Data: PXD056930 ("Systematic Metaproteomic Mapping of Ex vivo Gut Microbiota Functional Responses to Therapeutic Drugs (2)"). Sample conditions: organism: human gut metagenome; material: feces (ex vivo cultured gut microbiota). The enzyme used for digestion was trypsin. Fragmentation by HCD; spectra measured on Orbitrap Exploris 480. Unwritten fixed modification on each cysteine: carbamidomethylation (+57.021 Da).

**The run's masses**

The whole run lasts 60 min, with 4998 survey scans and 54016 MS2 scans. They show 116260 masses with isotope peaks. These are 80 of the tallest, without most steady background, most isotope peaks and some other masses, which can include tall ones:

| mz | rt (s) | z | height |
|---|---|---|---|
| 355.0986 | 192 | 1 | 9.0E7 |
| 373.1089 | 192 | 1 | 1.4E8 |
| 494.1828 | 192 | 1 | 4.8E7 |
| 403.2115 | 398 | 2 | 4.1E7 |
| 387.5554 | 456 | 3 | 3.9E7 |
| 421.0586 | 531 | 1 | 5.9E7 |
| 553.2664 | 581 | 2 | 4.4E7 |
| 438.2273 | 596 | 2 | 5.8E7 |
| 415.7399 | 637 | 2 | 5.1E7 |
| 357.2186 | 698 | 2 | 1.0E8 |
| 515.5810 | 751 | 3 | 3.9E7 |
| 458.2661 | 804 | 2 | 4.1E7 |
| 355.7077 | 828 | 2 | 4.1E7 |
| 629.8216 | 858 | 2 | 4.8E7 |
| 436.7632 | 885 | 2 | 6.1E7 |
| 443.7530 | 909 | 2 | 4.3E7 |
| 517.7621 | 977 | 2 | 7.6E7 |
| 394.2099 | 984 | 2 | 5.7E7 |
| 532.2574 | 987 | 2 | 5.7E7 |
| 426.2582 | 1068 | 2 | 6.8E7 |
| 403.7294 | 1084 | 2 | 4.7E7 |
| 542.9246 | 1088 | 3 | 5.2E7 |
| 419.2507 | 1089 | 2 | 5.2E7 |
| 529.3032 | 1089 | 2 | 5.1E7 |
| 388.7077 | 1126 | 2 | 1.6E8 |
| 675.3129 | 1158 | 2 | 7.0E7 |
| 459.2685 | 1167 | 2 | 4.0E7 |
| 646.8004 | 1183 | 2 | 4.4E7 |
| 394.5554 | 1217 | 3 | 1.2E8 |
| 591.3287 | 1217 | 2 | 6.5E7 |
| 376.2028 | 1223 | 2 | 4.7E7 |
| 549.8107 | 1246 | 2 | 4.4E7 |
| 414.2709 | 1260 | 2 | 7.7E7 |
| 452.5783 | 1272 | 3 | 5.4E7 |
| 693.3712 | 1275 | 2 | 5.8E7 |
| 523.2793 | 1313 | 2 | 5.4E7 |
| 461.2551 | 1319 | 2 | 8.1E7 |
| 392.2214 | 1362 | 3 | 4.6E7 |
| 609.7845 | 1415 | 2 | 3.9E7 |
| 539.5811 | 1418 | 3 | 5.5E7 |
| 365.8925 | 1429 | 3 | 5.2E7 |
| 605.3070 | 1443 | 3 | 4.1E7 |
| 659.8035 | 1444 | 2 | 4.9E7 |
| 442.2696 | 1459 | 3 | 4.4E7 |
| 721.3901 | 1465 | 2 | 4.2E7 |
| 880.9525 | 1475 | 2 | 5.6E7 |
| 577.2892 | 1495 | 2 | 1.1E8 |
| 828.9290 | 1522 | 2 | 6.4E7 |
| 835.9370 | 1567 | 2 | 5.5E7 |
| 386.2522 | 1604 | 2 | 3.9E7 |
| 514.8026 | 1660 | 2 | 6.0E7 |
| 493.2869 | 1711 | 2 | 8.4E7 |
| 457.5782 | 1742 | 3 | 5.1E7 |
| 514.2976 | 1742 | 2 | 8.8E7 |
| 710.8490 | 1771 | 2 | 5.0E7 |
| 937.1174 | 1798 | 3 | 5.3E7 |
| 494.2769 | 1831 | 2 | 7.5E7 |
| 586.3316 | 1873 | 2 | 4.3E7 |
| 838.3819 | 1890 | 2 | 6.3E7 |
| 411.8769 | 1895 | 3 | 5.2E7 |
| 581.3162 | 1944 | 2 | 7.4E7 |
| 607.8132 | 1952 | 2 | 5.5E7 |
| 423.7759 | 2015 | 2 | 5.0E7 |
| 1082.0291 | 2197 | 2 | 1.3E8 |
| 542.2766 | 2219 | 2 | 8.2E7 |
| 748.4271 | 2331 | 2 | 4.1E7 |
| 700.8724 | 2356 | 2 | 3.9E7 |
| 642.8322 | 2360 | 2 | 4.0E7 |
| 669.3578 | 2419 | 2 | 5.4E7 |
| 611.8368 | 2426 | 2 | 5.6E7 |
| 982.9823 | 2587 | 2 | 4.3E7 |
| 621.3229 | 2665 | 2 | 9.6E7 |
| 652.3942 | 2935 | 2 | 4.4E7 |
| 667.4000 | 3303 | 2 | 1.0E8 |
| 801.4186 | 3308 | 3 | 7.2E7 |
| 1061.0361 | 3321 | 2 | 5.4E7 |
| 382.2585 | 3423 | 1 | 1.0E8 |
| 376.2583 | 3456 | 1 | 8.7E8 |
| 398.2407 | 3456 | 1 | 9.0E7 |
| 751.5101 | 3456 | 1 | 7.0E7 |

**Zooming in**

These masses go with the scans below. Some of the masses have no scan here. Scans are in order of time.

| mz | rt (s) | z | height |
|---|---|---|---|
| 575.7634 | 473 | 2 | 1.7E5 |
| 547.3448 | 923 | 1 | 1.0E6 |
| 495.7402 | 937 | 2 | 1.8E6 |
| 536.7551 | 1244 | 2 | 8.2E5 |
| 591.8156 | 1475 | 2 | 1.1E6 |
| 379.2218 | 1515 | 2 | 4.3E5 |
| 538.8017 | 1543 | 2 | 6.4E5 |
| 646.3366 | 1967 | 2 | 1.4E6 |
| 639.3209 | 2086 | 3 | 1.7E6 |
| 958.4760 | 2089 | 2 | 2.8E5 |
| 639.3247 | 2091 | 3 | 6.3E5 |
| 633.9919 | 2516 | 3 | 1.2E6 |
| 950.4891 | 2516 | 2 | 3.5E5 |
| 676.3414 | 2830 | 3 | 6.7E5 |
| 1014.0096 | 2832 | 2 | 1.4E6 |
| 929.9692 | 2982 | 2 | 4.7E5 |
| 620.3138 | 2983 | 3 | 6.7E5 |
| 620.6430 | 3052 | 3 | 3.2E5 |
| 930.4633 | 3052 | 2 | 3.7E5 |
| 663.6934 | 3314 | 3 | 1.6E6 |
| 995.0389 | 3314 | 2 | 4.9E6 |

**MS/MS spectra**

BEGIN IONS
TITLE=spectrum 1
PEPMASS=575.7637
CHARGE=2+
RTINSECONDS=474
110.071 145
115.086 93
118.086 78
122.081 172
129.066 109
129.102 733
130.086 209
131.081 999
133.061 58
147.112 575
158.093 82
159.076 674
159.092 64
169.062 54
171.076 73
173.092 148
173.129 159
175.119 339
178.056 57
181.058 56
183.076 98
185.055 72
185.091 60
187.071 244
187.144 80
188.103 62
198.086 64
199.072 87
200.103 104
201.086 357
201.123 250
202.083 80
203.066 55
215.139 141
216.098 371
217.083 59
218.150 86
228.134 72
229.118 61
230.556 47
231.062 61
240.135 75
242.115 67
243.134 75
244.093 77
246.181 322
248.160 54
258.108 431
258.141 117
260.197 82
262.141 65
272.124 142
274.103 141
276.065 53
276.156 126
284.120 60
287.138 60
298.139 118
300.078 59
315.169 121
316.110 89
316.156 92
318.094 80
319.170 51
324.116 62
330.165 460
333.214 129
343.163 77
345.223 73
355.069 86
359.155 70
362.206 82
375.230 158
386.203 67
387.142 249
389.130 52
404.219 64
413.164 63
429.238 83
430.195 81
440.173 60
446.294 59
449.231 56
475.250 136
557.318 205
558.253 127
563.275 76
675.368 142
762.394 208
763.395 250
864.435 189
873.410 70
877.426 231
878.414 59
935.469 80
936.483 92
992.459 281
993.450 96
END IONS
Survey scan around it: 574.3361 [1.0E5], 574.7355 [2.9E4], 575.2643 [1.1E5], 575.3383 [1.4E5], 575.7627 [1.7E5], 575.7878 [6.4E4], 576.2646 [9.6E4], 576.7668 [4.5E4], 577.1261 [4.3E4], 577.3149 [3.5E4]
Candidate sequences:
1) SADDSVTAQEK (prob. 0.99)
Matched peaks: 129.102 y1-H2O, 130.086 y1-NH3, 131.081 a2, 147.112 y1, 159.076 b2, 258.141 y2-H2O, 274.103 b3, 276.156 y2, 318.094 internal DDS, 386.203 y3-H2O, 389.130 b4, 404.219 y3, 430.195 internal TAQE, 475.250 y4, 675.368 y6, 762.394 y7, 877.426 y8, 992.459 y9

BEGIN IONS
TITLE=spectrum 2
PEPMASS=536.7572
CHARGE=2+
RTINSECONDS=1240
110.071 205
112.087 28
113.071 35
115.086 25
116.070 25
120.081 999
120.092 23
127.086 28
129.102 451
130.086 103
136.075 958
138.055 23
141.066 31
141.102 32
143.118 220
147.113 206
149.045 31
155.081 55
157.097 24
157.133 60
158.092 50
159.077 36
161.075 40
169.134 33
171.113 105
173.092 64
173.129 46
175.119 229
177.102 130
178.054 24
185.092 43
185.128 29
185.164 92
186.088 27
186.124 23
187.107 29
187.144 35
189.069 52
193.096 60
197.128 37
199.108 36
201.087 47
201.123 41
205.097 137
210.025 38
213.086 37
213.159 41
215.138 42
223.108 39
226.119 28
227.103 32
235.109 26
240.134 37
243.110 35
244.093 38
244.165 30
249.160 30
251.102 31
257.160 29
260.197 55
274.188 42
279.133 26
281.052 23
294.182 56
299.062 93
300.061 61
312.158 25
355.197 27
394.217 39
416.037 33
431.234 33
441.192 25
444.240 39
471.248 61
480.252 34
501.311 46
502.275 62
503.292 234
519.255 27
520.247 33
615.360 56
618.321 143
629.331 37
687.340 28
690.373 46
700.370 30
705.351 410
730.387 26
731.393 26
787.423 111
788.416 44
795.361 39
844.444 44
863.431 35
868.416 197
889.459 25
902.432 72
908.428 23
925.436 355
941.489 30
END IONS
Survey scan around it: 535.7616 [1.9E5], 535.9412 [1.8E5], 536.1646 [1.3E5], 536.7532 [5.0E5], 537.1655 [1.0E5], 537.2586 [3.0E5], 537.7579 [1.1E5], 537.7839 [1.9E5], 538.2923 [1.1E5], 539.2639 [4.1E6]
Candidate sequences:
1) FGYSDTQVR (prob. 0.99)
Matched peaks: 112.087 imm. R-NH3, 120.081 imm. F, 136.075 imm. Y, 158.092 y1-NH3, 175.119 y1, 177.102 a2, 205.097 b2, 223.108 internal YS-CO, 251.102 internal YS, 257.160 y2-NH3, 274.188 y2, 503.292 y4, 618.321 y5, 687.340 y6-H2O, 705.351 y6, 868.416 y7, 925.436 y8

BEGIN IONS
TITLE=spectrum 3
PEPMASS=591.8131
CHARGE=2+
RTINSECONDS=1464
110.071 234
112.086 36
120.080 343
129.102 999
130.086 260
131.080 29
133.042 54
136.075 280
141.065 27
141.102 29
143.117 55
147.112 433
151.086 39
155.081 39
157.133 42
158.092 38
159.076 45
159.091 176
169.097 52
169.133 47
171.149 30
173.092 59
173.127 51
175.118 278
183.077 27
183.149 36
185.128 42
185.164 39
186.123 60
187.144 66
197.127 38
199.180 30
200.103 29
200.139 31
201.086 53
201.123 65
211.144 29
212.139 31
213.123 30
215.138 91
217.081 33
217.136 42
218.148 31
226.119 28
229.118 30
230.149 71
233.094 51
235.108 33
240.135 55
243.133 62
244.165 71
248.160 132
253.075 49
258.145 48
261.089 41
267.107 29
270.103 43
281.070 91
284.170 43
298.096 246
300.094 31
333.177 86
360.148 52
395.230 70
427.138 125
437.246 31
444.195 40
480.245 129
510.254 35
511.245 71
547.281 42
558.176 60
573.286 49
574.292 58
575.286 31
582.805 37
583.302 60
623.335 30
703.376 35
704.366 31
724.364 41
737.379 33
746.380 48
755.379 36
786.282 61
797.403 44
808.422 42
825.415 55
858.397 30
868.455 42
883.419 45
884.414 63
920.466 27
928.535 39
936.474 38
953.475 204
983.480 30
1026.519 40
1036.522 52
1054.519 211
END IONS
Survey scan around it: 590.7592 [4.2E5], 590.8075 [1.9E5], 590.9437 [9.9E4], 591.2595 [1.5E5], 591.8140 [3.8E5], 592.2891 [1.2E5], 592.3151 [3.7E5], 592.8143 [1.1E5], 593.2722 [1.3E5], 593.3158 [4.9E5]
Candidate sequences:
1) KTGATMLFGEK (prob. 0.99)
Matched peaks: 120.080 imm. F, 129.102 y1-H2O, 130.086 y1-NH3, 147.112 y1, 212.139 b2-H2O, 213.123 b2-NH3, 230.149 b2, 258.145 y2-H2O, 333.177 y3, 480.245 y4, 582.805 precursor-H2O 2+, 583.302 precursor-NH3 2+, 703.376 b7, 724.364 y6, 825.415 y7, 953.475 y9, 1036.522 b10, 1054.519 y10
Probably co-isolated: CHEMIDFTK [z=2] - 248.160 y2, 298.096 b2, 395.230 y3, 427.138 b3, 510.254 y4, 558.176 b4, 623.335 y5, 883.419 y7

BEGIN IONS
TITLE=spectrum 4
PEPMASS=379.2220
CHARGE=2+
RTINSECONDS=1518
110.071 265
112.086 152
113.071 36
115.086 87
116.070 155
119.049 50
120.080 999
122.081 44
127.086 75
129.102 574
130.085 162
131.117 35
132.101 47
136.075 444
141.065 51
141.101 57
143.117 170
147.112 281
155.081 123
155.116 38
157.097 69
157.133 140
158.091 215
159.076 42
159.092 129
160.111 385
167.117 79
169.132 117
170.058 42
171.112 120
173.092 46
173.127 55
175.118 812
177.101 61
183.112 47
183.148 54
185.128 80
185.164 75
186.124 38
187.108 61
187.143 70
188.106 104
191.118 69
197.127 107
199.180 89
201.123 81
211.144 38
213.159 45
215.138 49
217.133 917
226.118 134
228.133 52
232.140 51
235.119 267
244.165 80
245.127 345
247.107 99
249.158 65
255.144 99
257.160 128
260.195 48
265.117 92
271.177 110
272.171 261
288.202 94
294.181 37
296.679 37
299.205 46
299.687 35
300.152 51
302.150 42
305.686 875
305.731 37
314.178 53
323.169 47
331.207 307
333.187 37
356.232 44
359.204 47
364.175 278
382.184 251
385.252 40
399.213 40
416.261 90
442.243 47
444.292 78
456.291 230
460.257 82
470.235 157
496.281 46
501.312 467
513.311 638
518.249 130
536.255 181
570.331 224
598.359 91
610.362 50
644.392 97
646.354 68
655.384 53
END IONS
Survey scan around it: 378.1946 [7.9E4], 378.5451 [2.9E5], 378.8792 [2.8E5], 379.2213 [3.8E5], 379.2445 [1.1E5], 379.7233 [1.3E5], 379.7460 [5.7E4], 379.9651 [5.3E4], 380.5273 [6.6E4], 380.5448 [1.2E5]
Candidate sequences: no confident match

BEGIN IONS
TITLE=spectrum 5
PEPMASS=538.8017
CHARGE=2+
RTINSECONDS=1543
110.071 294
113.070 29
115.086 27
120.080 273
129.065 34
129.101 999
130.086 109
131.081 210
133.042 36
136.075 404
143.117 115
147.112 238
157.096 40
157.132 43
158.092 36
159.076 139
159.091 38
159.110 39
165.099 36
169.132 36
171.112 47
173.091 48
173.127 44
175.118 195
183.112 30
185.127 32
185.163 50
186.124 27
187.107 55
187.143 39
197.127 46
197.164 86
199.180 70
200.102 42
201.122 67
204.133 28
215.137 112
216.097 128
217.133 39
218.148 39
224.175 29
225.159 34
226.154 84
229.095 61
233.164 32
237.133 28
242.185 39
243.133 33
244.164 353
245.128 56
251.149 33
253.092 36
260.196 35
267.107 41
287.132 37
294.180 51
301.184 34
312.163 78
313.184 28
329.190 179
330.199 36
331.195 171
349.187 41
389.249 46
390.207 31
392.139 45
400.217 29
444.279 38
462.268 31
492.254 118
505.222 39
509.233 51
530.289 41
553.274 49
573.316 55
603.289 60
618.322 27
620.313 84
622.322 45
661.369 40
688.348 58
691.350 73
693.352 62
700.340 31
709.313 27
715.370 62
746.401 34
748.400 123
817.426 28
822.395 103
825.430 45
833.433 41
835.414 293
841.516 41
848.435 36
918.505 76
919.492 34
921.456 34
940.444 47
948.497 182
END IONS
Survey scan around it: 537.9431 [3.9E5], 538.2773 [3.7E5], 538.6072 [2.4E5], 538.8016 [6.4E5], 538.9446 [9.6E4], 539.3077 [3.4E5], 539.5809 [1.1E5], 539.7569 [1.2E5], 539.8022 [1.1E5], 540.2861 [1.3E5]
Candidate sequences:
1) KLFDEISPK (prob. 0.99)
Matched peaks: 120.080 imm. F, 129.101 y1-H2O, 130.086 y1-NH3, 147.112 y1, 224.175 b2-H2O, 225.159 b2-NH3, 226.154 y2-H2O, 242.185 b2, 244.164 y2, 313.184 y3-H2O, 331.195 y3, 389.249 b3, 444.279 y4, 505.222 internal LFDE, 530.289 precursor-NH3 2+, 573.316 y5, 688.348 y6, 746.401 b6, 833.433 b7, 835.414 y7, 948.497 y8
Probably co-isolated: IEEHLAEVAQYPGR [z=3] - 175.118 y1, 243.133 b2, 329.190 y3, 492.254 y4, 509.233 b4, 620.313 y5, 691.350 y6, 693.352 b6, 822.395 b7, 921.456 b8

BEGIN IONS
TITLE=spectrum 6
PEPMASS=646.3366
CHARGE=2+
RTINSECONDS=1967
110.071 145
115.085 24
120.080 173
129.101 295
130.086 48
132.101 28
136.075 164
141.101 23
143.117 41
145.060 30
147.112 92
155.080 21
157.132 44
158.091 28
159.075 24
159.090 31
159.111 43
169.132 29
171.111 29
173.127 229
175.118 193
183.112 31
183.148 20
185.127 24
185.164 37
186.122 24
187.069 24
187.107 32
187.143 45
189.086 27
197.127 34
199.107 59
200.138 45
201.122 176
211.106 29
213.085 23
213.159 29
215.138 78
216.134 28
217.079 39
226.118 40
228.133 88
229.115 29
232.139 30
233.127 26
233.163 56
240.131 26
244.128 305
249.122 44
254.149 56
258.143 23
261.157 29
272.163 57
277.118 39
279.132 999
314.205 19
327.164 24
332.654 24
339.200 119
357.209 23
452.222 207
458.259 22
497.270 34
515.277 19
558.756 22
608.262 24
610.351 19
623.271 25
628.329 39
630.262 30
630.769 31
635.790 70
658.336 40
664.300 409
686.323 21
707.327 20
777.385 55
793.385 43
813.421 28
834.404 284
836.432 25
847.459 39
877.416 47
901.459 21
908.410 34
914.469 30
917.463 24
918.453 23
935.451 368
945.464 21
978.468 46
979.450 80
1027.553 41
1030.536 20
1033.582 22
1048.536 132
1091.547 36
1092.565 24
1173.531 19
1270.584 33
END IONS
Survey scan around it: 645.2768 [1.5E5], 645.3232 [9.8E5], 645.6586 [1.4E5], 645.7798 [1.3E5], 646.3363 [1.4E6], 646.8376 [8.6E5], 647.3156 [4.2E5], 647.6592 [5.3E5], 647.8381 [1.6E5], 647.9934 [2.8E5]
Candidate sequences:
1) SGVLTGLPDGYGR (prob. 0.99)
Matched peaks: 136.075 imm. Y, 145.060 b2, 158.091 y1-NH3, 175.118 y1, 216.134 a3, 226.118 b3-H2O, 232.139 y2, 244.128 b3, 314.205 internal VLT, 332.654 y6 2+, 339.200 b4-H2O, 357.209 b4, 452.222 y4, 458.259 b5, 497.270 b6-H2O, 515.277 b6, 610.351 b7-H2O, 664.300 y6, 777.385 y7, 834.404 y8, 935.451 y9, 1048.536 y10

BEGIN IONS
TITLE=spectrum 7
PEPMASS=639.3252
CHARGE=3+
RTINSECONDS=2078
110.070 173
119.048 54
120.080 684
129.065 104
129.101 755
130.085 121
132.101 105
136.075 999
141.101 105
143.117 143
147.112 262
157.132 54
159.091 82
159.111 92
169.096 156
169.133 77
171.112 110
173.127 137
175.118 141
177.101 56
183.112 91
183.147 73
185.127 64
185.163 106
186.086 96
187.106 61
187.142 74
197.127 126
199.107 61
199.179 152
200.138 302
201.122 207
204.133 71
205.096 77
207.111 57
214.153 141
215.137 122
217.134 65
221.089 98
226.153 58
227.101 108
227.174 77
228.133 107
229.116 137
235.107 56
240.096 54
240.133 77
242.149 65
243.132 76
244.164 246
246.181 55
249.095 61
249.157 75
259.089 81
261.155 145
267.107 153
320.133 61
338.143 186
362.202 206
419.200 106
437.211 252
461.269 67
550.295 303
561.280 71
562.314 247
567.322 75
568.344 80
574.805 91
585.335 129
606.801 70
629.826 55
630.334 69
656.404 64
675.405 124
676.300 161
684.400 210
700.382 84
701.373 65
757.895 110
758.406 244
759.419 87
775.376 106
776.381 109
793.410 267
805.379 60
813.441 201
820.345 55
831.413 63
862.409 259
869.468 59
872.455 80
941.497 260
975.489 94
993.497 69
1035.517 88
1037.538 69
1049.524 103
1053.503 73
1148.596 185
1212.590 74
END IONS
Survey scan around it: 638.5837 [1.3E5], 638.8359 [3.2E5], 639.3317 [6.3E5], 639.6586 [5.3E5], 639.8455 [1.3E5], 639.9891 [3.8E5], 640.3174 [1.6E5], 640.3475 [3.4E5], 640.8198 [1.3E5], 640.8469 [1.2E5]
Candidate sequences:
1) EHAVIPEFGNM[+15.9949]ITVTGGK (prob. 0.99)
Matched peaks: 110.070 imm. H, 120.080 imm. F, 129.101 y1-H2O, 130.085 y1-NH3, 147.112 y1, 187.106 y2-NH3, 204.133 y2, 249.095 b2-H2O, 261.155 y3, 267.107 b2, 320.133 b3-H2O, 338.143 b3, 362.202 y4, 419.200 b4-H2O, 437.211 b4, 461.269 y5, 550.295 b5, 562.314 y6, 675.405 y7, 975.489 y10-H2O, 993.497 y10

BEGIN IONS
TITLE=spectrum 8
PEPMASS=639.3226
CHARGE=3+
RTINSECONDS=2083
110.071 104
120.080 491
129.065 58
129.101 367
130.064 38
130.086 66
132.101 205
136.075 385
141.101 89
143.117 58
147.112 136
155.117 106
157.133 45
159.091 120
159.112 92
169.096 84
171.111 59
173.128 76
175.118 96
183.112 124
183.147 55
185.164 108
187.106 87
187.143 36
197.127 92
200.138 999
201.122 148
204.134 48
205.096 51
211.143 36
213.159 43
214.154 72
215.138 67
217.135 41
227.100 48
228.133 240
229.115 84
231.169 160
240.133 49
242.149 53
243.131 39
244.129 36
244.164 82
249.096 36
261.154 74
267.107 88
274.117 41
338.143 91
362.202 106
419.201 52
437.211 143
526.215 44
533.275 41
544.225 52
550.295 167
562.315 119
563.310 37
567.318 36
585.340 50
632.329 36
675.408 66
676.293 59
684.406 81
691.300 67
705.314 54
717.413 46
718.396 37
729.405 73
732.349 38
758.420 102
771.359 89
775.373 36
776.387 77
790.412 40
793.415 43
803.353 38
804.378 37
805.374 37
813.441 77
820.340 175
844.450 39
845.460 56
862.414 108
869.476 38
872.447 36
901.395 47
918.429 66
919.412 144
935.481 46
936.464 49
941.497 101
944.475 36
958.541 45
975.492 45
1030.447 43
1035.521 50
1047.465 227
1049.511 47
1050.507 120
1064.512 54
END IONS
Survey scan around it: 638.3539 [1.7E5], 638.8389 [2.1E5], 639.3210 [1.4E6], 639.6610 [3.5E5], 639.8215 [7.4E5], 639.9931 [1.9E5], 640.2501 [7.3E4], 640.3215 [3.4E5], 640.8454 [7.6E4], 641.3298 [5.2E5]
Same precursor as scan 7 and at about the same time. The peaks in common include that scan's b3, b4, b5, y1, y2, y3, y4 and y6.
Candidate sequences:
1) EHAVIPEFGNM[+15.9949]ITVTGGK (prob. 0.99)
Matched peaks: 110.071 imm. H, 120.080 imm. F, 129.101 y1-H2O, 130.086 y1-NH3, 147.112 y1, 187.106 y2-NH3, 204.134 y2, 244.129 y3-NH3, 249.096 b2-H2O, 261.154 y3, 267.107 b2, 338.143 b3, 362.202 y4, 419.201 b4-H2O, 437.211 b4, 550.295 b5, 562.315 y6, 776.387 b7, 975.492 y10-H2O

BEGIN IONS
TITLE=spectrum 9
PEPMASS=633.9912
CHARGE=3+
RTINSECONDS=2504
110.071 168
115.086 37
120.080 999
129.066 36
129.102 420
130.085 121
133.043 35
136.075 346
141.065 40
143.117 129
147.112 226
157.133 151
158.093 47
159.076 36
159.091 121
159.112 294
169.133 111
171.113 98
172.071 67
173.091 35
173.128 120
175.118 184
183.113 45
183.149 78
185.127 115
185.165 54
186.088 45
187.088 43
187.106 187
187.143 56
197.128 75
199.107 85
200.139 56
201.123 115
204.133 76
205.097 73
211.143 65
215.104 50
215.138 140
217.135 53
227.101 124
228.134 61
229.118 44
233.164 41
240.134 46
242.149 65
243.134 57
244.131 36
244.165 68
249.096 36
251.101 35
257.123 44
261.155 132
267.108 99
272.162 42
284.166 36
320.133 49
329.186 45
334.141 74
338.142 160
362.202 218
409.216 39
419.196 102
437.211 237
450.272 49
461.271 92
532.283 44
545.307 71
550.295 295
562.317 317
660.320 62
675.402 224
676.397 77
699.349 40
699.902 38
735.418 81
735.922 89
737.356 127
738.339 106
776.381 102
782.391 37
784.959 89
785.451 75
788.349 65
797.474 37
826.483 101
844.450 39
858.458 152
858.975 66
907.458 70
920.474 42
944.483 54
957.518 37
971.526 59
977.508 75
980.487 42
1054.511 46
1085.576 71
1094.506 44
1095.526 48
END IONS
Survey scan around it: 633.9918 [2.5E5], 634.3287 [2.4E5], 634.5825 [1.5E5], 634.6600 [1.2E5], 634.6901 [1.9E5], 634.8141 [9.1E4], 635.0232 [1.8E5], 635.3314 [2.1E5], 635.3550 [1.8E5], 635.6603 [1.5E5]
Relative to scan 8, this peptide measures about 15.99 Da lighter. Shared peaks include that scan's b4, b5, b7, y1, y2, y3, y4 and y6.
Candidate sequences:
1) EHAVIPEFGNMITVTGGK (prob. 0.99)
Matched peaks: 110.071 imm. H, 120.080 imm. F, 129.102 y1-H2O, 130.085 y1-NH3, 141.065 internal TG-H2O, 143.117 internal AV-CO, 147.112 y1, 159.076 internal TG, 171.113 internal AV, 172.071 internal GN, 173.091 y4-NH3 2+, 173.128 internal TV-CO, 183.113 internal TV-H2O, 183.149 internal IP-CO, 187.106 y2-NH3, 187.143 internal IT-CO, 197.128 internal IT-H2O, 199.107 internal PE-CO, 201.123 internal TV, 204.133 y2, 205.097 internal FG, 211.143 internal IP, 215.138 internal IT, 227.101 internal PE, 244.131 y3-NH3, 249.096 b2-H2O, 261.155 y3, 267.108 b2, 320.133 b3-H2O, 334.141 internal EFG, 338.142 b3, 362.202 y4, 409.216 a4, 419.196 b4-H2O, 437.211 b4, 461.271 y5, 532.283 b5-H2O, 550.295 b5, 562.317 y6, 675.402 y7, 776.381 b7, 920.474 y9, 977.508 y10, 980.487 b9, 1094.506 b10

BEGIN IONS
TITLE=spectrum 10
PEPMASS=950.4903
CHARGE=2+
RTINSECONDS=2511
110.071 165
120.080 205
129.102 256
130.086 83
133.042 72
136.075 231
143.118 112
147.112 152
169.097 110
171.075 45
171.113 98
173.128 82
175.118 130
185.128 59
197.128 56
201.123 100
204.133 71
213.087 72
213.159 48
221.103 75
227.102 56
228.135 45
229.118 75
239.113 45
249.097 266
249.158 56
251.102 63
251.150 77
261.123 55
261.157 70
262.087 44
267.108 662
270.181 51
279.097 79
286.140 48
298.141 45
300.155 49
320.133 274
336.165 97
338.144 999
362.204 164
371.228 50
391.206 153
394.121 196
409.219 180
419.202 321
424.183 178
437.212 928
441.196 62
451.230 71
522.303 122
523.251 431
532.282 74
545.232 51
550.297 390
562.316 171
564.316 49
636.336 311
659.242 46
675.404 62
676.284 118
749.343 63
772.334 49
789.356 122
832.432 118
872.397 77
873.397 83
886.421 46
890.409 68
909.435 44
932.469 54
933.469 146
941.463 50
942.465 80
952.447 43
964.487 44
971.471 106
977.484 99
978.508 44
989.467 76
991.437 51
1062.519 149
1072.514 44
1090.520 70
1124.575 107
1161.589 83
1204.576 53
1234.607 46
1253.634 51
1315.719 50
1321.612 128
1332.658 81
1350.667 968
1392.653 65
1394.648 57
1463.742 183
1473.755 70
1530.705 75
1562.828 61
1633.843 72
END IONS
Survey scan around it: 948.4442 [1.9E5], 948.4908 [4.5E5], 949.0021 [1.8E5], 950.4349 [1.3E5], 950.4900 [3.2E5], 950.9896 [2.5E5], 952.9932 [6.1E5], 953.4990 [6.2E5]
The same neutral mass as scan 9, at another charge and at about the same time. Recurring here: that scan's b4, b5, y1, y2, y3, y4, y6 and y7.
Candidate sequences:
1) EHAVIPEFGNMITVTGGK (prob. 0.99)
Matched peaks: 110.071 imm. H, 120.080 imm. F, 129.102 y1-H2O, 130.086 y1-NH3, 143.118 internal AV-CO, 147.112 y1, 171.113 internal AV, 173.128 internal TV-CO, 201.123 internal TV, 204.133 y2, 213.159 internal VI, 227.102 internal PE, 239.113 a2, 249.097 b2-H2O, 261.157 y3, 267.108 b2, 320.133 b3-H2O, 338.144 b3, 362.204 y4, 409.219 a4, 419.202 b4-H2O, 437.212 b4, 522.303 a5, 532.282 b5-H2O, 545.232 internal PEFGN, 550.297 b5, 562.316 y6, 675.404 y7, 1124.575 y11, 1321.612 b12-NH3, 1332.658 y13-H2O, 1350.667 y13, 1463.742 y14, 1562.828 y15, 1633.843 y16

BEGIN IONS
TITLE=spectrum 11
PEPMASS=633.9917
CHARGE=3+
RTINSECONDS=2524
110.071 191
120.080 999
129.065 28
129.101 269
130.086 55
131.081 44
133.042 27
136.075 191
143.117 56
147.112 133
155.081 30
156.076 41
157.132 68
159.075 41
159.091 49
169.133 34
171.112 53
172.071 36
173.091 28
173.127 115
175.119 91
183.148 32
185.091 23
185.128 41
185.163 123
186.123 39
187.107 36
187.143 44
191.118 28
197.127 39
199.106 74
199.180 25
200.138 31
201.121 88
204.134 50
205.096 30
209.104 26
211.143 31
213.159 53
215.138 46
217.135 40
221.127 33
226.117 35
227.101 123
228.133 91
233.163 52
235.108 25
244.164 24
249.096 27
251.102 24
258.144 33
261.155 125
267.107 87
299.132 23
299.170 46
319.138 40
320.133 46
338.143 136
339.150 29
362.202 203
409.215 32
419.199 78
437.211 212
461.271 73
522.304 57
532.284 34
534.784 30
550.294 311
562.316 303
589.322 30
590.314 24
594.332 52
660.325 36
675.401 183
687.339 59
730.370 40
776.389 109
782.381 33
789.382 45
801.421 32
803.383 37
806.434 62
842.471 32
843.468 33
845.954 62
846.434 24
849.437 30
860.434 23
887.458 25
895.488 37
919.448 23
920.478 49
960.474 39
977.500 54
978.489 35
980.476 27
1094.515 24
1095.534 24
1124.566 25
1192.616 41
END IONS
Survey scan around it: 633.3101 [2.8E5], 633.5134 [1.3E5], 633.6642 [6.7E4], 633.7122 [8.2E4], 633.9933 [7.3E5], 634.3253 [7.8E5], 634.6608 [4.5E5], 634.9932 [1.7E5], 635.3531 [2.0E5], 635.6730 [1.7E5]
Same precursor as scan 9 and at about the same time. Shared peaks include scan 9's y2, y3, y4, y5, y6, y7, y9 and y10.
Candidate sequences:
1) EHAVIPEFGNMITVTGGK (prob. 0.99)
Matched peaks: 110.071 imm. H, 120.080 imm. F, 129.101 y1-H2O, 130.086 y1-NH3, 131.081 y3 2+, 143.117 internal AV-CO, 147.112 y1, 159.075 internal TG, 171.112 internal AV, 172.071 internal GN, 173.091 y4-NH3 2+, 173.127 internal TV-CO, 183.148 internal IP-CO, 185.163 internal VI-CO, 186.123 y2-H2O, 187.107 y2-NH3, 187.143 internal IT-CO, 197.127 internal IT-H2O, 199.106 internal PE-CO, 201.121 internal TV, 204.134 y2, 205.096 internal FG, 209.104 internal HA, 211.143 internal IP, 213.159 internal VI, 215.138 internal IT, 227.101 internal PE, 249.096 b2-H2O, 258.144 internal VTG, 261.155 y3, 267.107 b2, 319.138 internal FGN, 320.133 b3-H2O, 338.143 b3, 362.202 y4, 409.215 a4, 419.199 b4-H2O, 437.211 b4, 461.271 y5, 532.284 b5-H2O, 550.294 b5, 562.316 y6, 675.401 y7, 776.389 b7, 806.434 y8, 920.478 y9, 960.474 y10-NH3, 977.500 y10, 980.476 b9, 1094.515 b10, 1124.566 y11

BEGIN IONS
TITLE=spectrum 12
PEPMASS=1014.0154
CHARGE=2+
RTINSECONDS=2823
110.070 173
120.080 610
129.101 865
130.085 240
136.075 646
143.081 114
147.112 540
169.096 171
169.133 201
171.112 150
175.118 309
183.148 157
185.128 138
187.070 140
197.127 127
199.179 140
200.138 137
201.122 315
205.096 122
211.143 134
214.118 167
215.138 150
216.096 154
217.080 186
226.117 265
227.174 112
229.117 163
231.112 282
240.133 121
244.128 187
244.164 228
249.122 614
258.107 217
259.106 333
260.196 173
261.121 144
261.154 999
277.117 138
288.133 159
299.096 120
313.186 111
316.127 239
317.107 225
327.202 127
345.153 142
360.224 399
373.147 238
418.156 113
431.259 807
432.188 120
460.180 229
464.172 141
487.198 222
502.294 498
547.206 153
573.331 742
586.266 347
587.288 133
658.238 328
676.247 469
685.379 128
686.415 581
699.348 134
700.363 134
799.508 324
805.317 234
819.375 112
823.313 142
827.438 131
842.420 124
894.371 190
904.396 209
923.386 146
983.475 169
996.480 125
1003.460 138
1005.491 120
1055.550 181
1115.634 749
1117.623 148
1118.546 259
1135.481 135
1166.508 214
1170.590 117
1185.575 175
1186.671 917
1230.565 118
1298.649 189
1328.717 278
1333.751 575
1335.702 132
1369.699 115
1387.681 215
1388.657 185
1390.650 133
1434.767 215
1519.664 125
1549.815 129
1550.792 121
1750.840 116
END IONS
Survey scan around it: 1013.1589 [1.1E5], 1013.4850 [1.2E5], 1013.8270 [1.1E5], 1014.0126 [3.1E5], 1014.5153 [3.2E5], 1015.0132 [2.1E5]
Candidate sequences:
1) EFGGSDTFATSQILAAAVNK (prob. 0.90)
Matched peaks: 120.080 imm. F, 129.101 y1-H2O, 130.085 y1-NH3, 143.081 internal AA, 147.112 y1, 171.112 internal AV, 185.128 internal LA, 199.179 internal IL-CO, 205.096 internal FG, 214.118 internal VN, 216.096 internal SQ, 217.080 internal DT, 227.174 internal IL, 244.128 y2-NH3, 249.122 a2, 259.106 b2-H2O, 261.154 y2, 277.117 b2, 313.186 internal AAAV, 316.127 b3-H2O, 317.107 internal GGSD, 327.202 internal LAAA, 360.224 y3, 373.147 b4-H2O, 431.259 y4, 460.180 b5-H2O, 502.294 y5, 573.331 y6, 676.247 b7-H2O, 686.415 y7, 799.508 y8, 823.313 b8-H2O, 1005.491 precursor-NH3 2+, 1115.634 y11, 1186.671 y12, 1333.751 y13, 1549.815 y15

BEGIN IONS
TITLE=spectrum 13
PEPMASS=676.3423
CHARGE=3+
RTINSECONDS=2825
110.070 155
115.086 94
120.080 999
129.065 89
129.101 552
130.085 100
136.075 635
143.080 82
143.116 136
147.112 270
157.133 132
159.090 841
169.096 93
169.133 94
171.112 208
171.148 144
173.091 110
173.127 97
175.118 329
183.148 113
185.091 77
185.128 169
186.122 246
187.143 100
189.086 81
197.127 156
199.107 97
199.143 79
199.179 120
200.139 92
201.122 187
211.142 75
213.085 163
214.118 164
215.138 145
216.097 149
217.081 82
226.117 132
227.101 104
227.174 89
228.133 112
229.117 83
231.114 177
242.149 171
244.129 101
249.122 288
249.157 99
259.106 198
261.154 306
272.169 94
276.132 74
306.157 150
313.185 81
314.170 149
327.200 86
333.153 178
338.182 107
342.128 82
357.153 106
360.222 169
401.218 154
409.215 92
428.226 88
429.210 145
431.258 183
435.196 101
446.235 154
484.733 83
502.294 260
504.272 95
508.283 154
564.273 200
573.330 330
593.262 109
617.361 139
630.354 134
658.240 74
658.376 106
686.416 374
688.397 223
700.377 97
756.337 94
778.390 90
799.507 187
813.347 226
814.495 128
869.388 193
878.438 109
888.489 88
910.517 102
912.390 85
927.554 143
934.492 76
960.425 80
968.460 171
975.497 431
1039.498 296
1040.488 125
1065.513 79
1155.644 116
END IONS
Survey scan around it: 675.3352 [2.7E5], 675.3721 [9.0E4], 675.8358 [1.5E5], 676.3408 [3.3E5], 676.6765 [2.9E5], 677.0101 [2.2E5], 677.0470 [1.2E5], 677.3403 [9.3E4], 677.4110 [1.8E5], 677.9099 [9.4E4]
Same neutral mass as scan 12, in a different charge state and at about the same time. Recurring here: scan 12's y1, y2, y3, y4, y5, y6, y7 and y8.
Candidate sequences:
1) EFGGSDTFATSQILAAAVNK (prob. 0.99)
Matched peaks: 120.080 imm. F, 129.101 y1-H2O, 130.085 y1-NH3, 147.112 y1, 214.118 internal AAA, 242.149 internal AAV, 244.129 y2-NH3, 249.122 a2, 259.106 b2-H2O, 261.154 y2, 313.185 internal AAAV, 327.200 internal LAAA, 360.222 y3, 431.258 y4, 502.294 y5, 573.330 y6, 658.376 y13-H2O 2+, 686.416 y7, 799.507 y8, 927.554 y9

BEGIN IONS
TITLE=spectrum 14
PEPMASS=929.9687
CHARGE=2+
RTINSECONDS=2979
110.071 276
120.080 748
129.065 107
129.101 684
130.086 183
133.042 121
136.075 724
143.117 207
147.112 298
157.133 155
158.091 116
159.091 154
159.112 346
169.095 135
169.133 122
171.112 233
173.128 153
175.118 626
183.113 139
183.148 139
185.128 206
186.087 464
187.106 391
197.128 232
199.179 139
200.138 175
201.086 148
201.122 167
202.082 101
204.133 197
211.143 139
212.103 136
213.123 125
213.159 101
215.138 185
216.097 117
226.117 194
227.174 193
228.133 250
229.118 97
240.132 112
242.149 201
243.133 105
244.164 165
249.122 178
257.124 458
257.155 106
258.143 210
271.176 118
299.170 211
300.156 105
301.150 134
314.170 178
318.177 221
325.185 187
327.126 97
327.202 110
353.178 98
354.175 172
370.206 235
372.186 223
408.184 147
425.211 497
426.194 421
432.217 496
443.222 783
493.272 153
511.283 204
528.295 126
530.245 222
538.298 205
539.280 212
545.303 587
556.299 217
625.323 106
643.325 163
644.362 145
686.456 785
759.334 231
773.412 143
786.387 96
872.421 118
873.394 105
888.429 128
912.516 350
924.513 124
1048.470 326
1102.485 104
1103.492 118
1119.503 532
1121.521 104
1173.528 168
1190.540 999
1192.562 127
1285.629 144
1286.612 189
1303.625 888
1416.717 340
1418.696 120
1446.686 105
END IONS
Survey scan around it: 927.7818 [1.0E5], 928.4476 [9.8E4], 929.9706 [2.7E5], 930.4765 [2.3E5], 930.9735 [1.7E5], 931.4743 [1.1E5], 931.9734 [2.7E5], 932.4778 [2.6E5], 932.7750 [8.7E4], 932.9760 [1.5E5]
Candidate sequences:
1) SVANAIIAACDEVLNNGK (prob. 0.99)
Matched peaks: 129.101 y1-H2O, 130.086 y1-NH3, 133.042 imm. C(cam), 143.117 internal VA-CO, 147.112 y1, 157.133 internal AI-CO, 158.091 internal AN-CO, 159.112 a2, 169.095 b2-H2O, 171.112 internal VA, 185.128 internal AI, 186.087 internal AN, 187.106 b2, 199.179 internal II-CO, 200.138 internal LN-CO, 201.122 internal EV-CO, 204.133 y2, 213.159 internal VL, 227.174 internal II, 228.133 internal LN, 229.118 internal EV, 240.132 b3-H2O, 257.124 internal ANA, 258.143 b3, 299.170 internal NAI, 301.150 y3-NH3, 318.177 y3, 327.202 internal VLN, 354.175 b4-H2O, 370.206 internal ANAI, 372.186 b4, 425.211 b5-H2O, 426.194 b5-NH3, 432.217 y4, 443.222 b5, 538.298 b6-H2O, 539.280 b6-NH3, 545.303 y5, 556.299 b6, 644.362 y6, 773.412 y7, 888.429 y8, 1048.470 y9, 1102.485 y10-NH3, 1103.492 y10-NH3 iso1, 1119.503 y10, 1190.540 y11, 1303.625 y12, 1416.717 y13

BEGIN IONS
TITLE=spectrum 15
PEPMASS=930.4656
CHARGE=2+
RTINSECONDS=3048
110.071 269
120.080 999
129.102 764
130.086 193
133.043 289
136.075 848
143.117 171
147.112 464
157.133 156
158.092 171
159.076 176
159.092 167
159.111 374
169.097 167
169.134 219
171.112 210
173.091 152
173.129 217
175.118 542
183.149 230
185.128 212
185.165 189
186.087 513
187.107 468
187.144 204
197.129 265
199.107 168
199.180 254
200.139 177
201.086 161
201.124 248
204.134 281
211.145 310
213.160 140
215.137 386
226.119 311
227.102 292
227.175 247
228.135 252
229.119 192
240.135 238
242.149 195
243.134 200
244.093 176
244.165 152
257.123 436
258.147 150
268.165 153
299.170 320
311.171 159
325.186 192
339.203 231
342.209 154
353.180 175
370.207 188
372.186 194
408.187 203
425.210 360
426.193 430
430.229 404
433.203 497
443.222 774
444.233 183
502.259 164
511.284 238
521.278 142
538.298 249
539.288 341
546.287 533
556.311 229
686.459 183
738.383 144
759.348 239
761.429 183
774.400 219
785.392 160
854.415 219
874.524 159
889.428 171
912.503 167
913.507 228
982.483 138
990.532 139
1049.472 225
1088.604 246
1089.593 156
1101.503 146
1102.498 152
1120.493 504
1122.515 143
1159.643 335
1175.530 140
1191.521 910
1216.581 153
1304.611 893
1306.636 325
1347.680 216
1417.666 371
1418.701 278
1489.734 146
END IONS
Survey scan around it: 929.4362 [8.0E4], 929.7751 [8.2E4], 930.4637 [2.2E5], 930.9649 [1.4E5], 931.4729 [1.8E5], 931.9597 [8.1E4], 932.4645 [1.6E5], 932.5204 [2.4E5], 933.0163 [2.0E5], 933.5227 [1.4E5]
Against scan 14, this peptide measures about 0.99 Da heavier. The peaks in common include that scan's b2, b3, b4, b5, b6, y1 and y2. Moved by the same mass: scan 14's y4 to 433.203, y5 to 546.287, y7 to 774.400, y8 to 889.428, y9 to 1049.472.
Candidate sequences:
1) SVANAIIAACDEVLNN[+0.9840]GK (prob. 0.90)
2) SVANAIIAACDEVLN[+0.9840]NGK (prob. 0.05)
Matched peaks, assuming the first: 129.102 y1-H2O, 130.086 y1-NH3, 133.043 imm. C(cam), 147.112 y1, 159.111 a2, 169.097 b2-H2O, 187.107 b2, 204.134 y2, 240.135 b3-H2O, 257.123 internal ANA, 258.147 b3, 299.170 internal NAI, 370.207 internal ANAI, 372.186 b4, 425.210 b5-H2O, 426.193 b5-NH3, 433.203 y4, 443.222 b5, 538.298 b6-H2O, 539.288 b6-NH3, 546.287 y5, 556.311 b6, 774.400 y7, 889.428 y8, 1049.472 y9, 1102.498 y10-H2O, 1120.493 y10, 1191.521 y11, 1304.611 y12

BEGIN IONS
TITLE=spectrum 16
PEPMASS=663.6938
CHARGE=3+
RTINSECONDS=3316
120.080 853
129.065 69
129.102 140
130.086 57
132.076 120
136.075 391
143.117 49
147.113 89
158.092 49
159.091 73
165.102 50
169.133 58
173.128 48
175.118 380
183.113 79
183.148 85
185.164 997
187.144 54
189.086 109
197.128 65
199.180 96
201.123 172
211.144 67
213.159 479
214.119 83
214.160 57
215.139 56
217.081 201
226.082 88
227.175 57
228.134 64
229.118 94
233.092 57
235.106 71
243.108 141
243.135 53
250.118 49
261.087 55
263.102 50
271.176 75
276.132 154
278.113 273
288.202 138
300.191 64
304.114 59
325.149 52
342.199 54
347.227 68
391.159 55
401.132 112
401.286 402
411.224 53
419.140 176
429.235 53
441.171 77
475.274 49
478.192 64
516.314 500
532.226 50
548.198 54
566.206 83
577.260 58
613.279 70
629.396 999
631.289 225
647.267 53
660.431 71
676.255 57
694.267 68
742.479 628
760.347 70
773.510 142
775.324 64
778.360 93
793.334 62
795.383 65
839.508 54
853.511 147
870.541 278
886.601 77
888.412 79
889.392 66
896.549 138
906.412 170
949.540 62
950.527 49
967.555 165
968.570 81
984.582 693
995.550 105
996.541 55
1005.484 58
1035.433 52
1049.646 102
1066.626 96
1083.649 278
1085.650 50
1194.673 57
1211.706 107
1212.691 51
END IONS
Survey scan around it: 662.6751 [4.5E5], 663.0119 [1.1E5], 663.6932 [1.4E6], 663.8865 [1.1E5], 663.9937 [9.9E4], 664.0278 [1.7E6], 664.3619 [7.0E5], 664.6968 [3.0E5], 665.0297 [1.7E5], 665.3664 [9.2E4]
Candidate sequences:
1) VLSESDFQVNQLLDILR (prob. 0.99)
Matched peaks: 120.080 imm. F, 158.092 y1-NH3, 173.128 internal LS-CO, 175.118 y1, 183.113 internal LS-H2O, 185.164 a2, 189.086 internal SE-CO, 199.180 internal LL-CO, 201.123 internal LS, 213.159 b2, 214.119 internal VN, 214.160 b2 iso1, 217.081 internal SE, 227.175 internal LL, 228.134 internal QV, 229.118 internal LD, 235.106 internal DF-CO, 243.108 internal NQ, 263.102 internal DF, 271.176 y2-NH3, 276.132 internal FQ, 288.202 y2, 300.191 b3, 304.114 internal SES, 342.199 internal LLD, 391.159 internal DFQ, 401.286 y3, 411.224 b4-H2O, 419.140 internal SESD, 429.235 b4, 478.192 internal SDFQ, 516.314 y4, 613.279 b6-H2O, 629.396 y5, 631.289 b6, 742.479 y6, 760.347 b7-H2O, 778.360 b7, 853.511 y7-NH3, 870.541 y7, 888.412 b8-H2O, 889.392 b8-NH3, 906.412 b8, 967.555 y8-NH3, 984.582 y8, 1005.484 b9, 1066.626 y9-NH3, 1083.649 y9, 1194.673 y10-NH3, 1211.706 y10

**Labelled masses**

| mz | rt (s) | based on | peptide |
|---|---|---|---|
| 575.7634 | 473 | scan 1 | SADDSVTAQEK |
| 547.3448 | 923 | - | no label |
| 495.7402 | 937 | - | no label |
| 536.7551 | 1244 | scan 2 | FGYSDTQVR |
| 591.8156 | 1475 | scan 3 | KTGATMLFGEK |
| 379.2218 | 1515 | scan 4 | no label |
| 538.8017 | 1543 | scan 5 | KLFDEISPK |
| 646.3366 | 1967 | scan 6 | SGVLTGLPDGYGR |
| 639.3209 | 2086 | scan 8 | EHAVIPEFGNM[+15.9949]ITVTGGK |
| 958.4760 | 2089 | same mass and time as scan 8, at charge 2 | EHAVIPEFGNM[+15.9949]ITVTGGK |
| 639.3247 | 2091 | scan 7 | EHAVIPEFGNM[+15.9949]ITVTGGK |
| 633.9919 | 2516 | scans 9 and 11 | EHAVIPEFGNMITVTGGK |
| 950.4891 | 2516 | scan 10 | EHAVIPEFGNMITVTGGK |
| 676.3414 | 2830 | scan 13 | EFGGSDTFATSQILAAAVNK |
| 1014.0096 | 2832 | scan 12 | EFGGSDTFATSQILAAAVNK |
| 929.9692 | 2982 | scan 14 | SVANAIIAACDEVLNNGK |
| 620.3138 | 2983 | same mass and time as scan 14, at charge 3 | SVANAIIAACDEVLNNGK |
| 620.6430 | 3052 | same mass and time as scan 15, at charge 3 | SVANAIIAACDEVLNN[+0.9840]GK (site uncertain) |
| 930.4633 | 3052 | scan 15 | SVANAIIAACDEVLNN[+0.9840]GK (site uncertain) |
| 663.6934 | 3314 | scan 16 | VLSESDFQVNQLLDILR |
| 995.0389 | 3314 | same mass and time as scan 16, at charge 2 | VLSESDFQVNQLLDILR |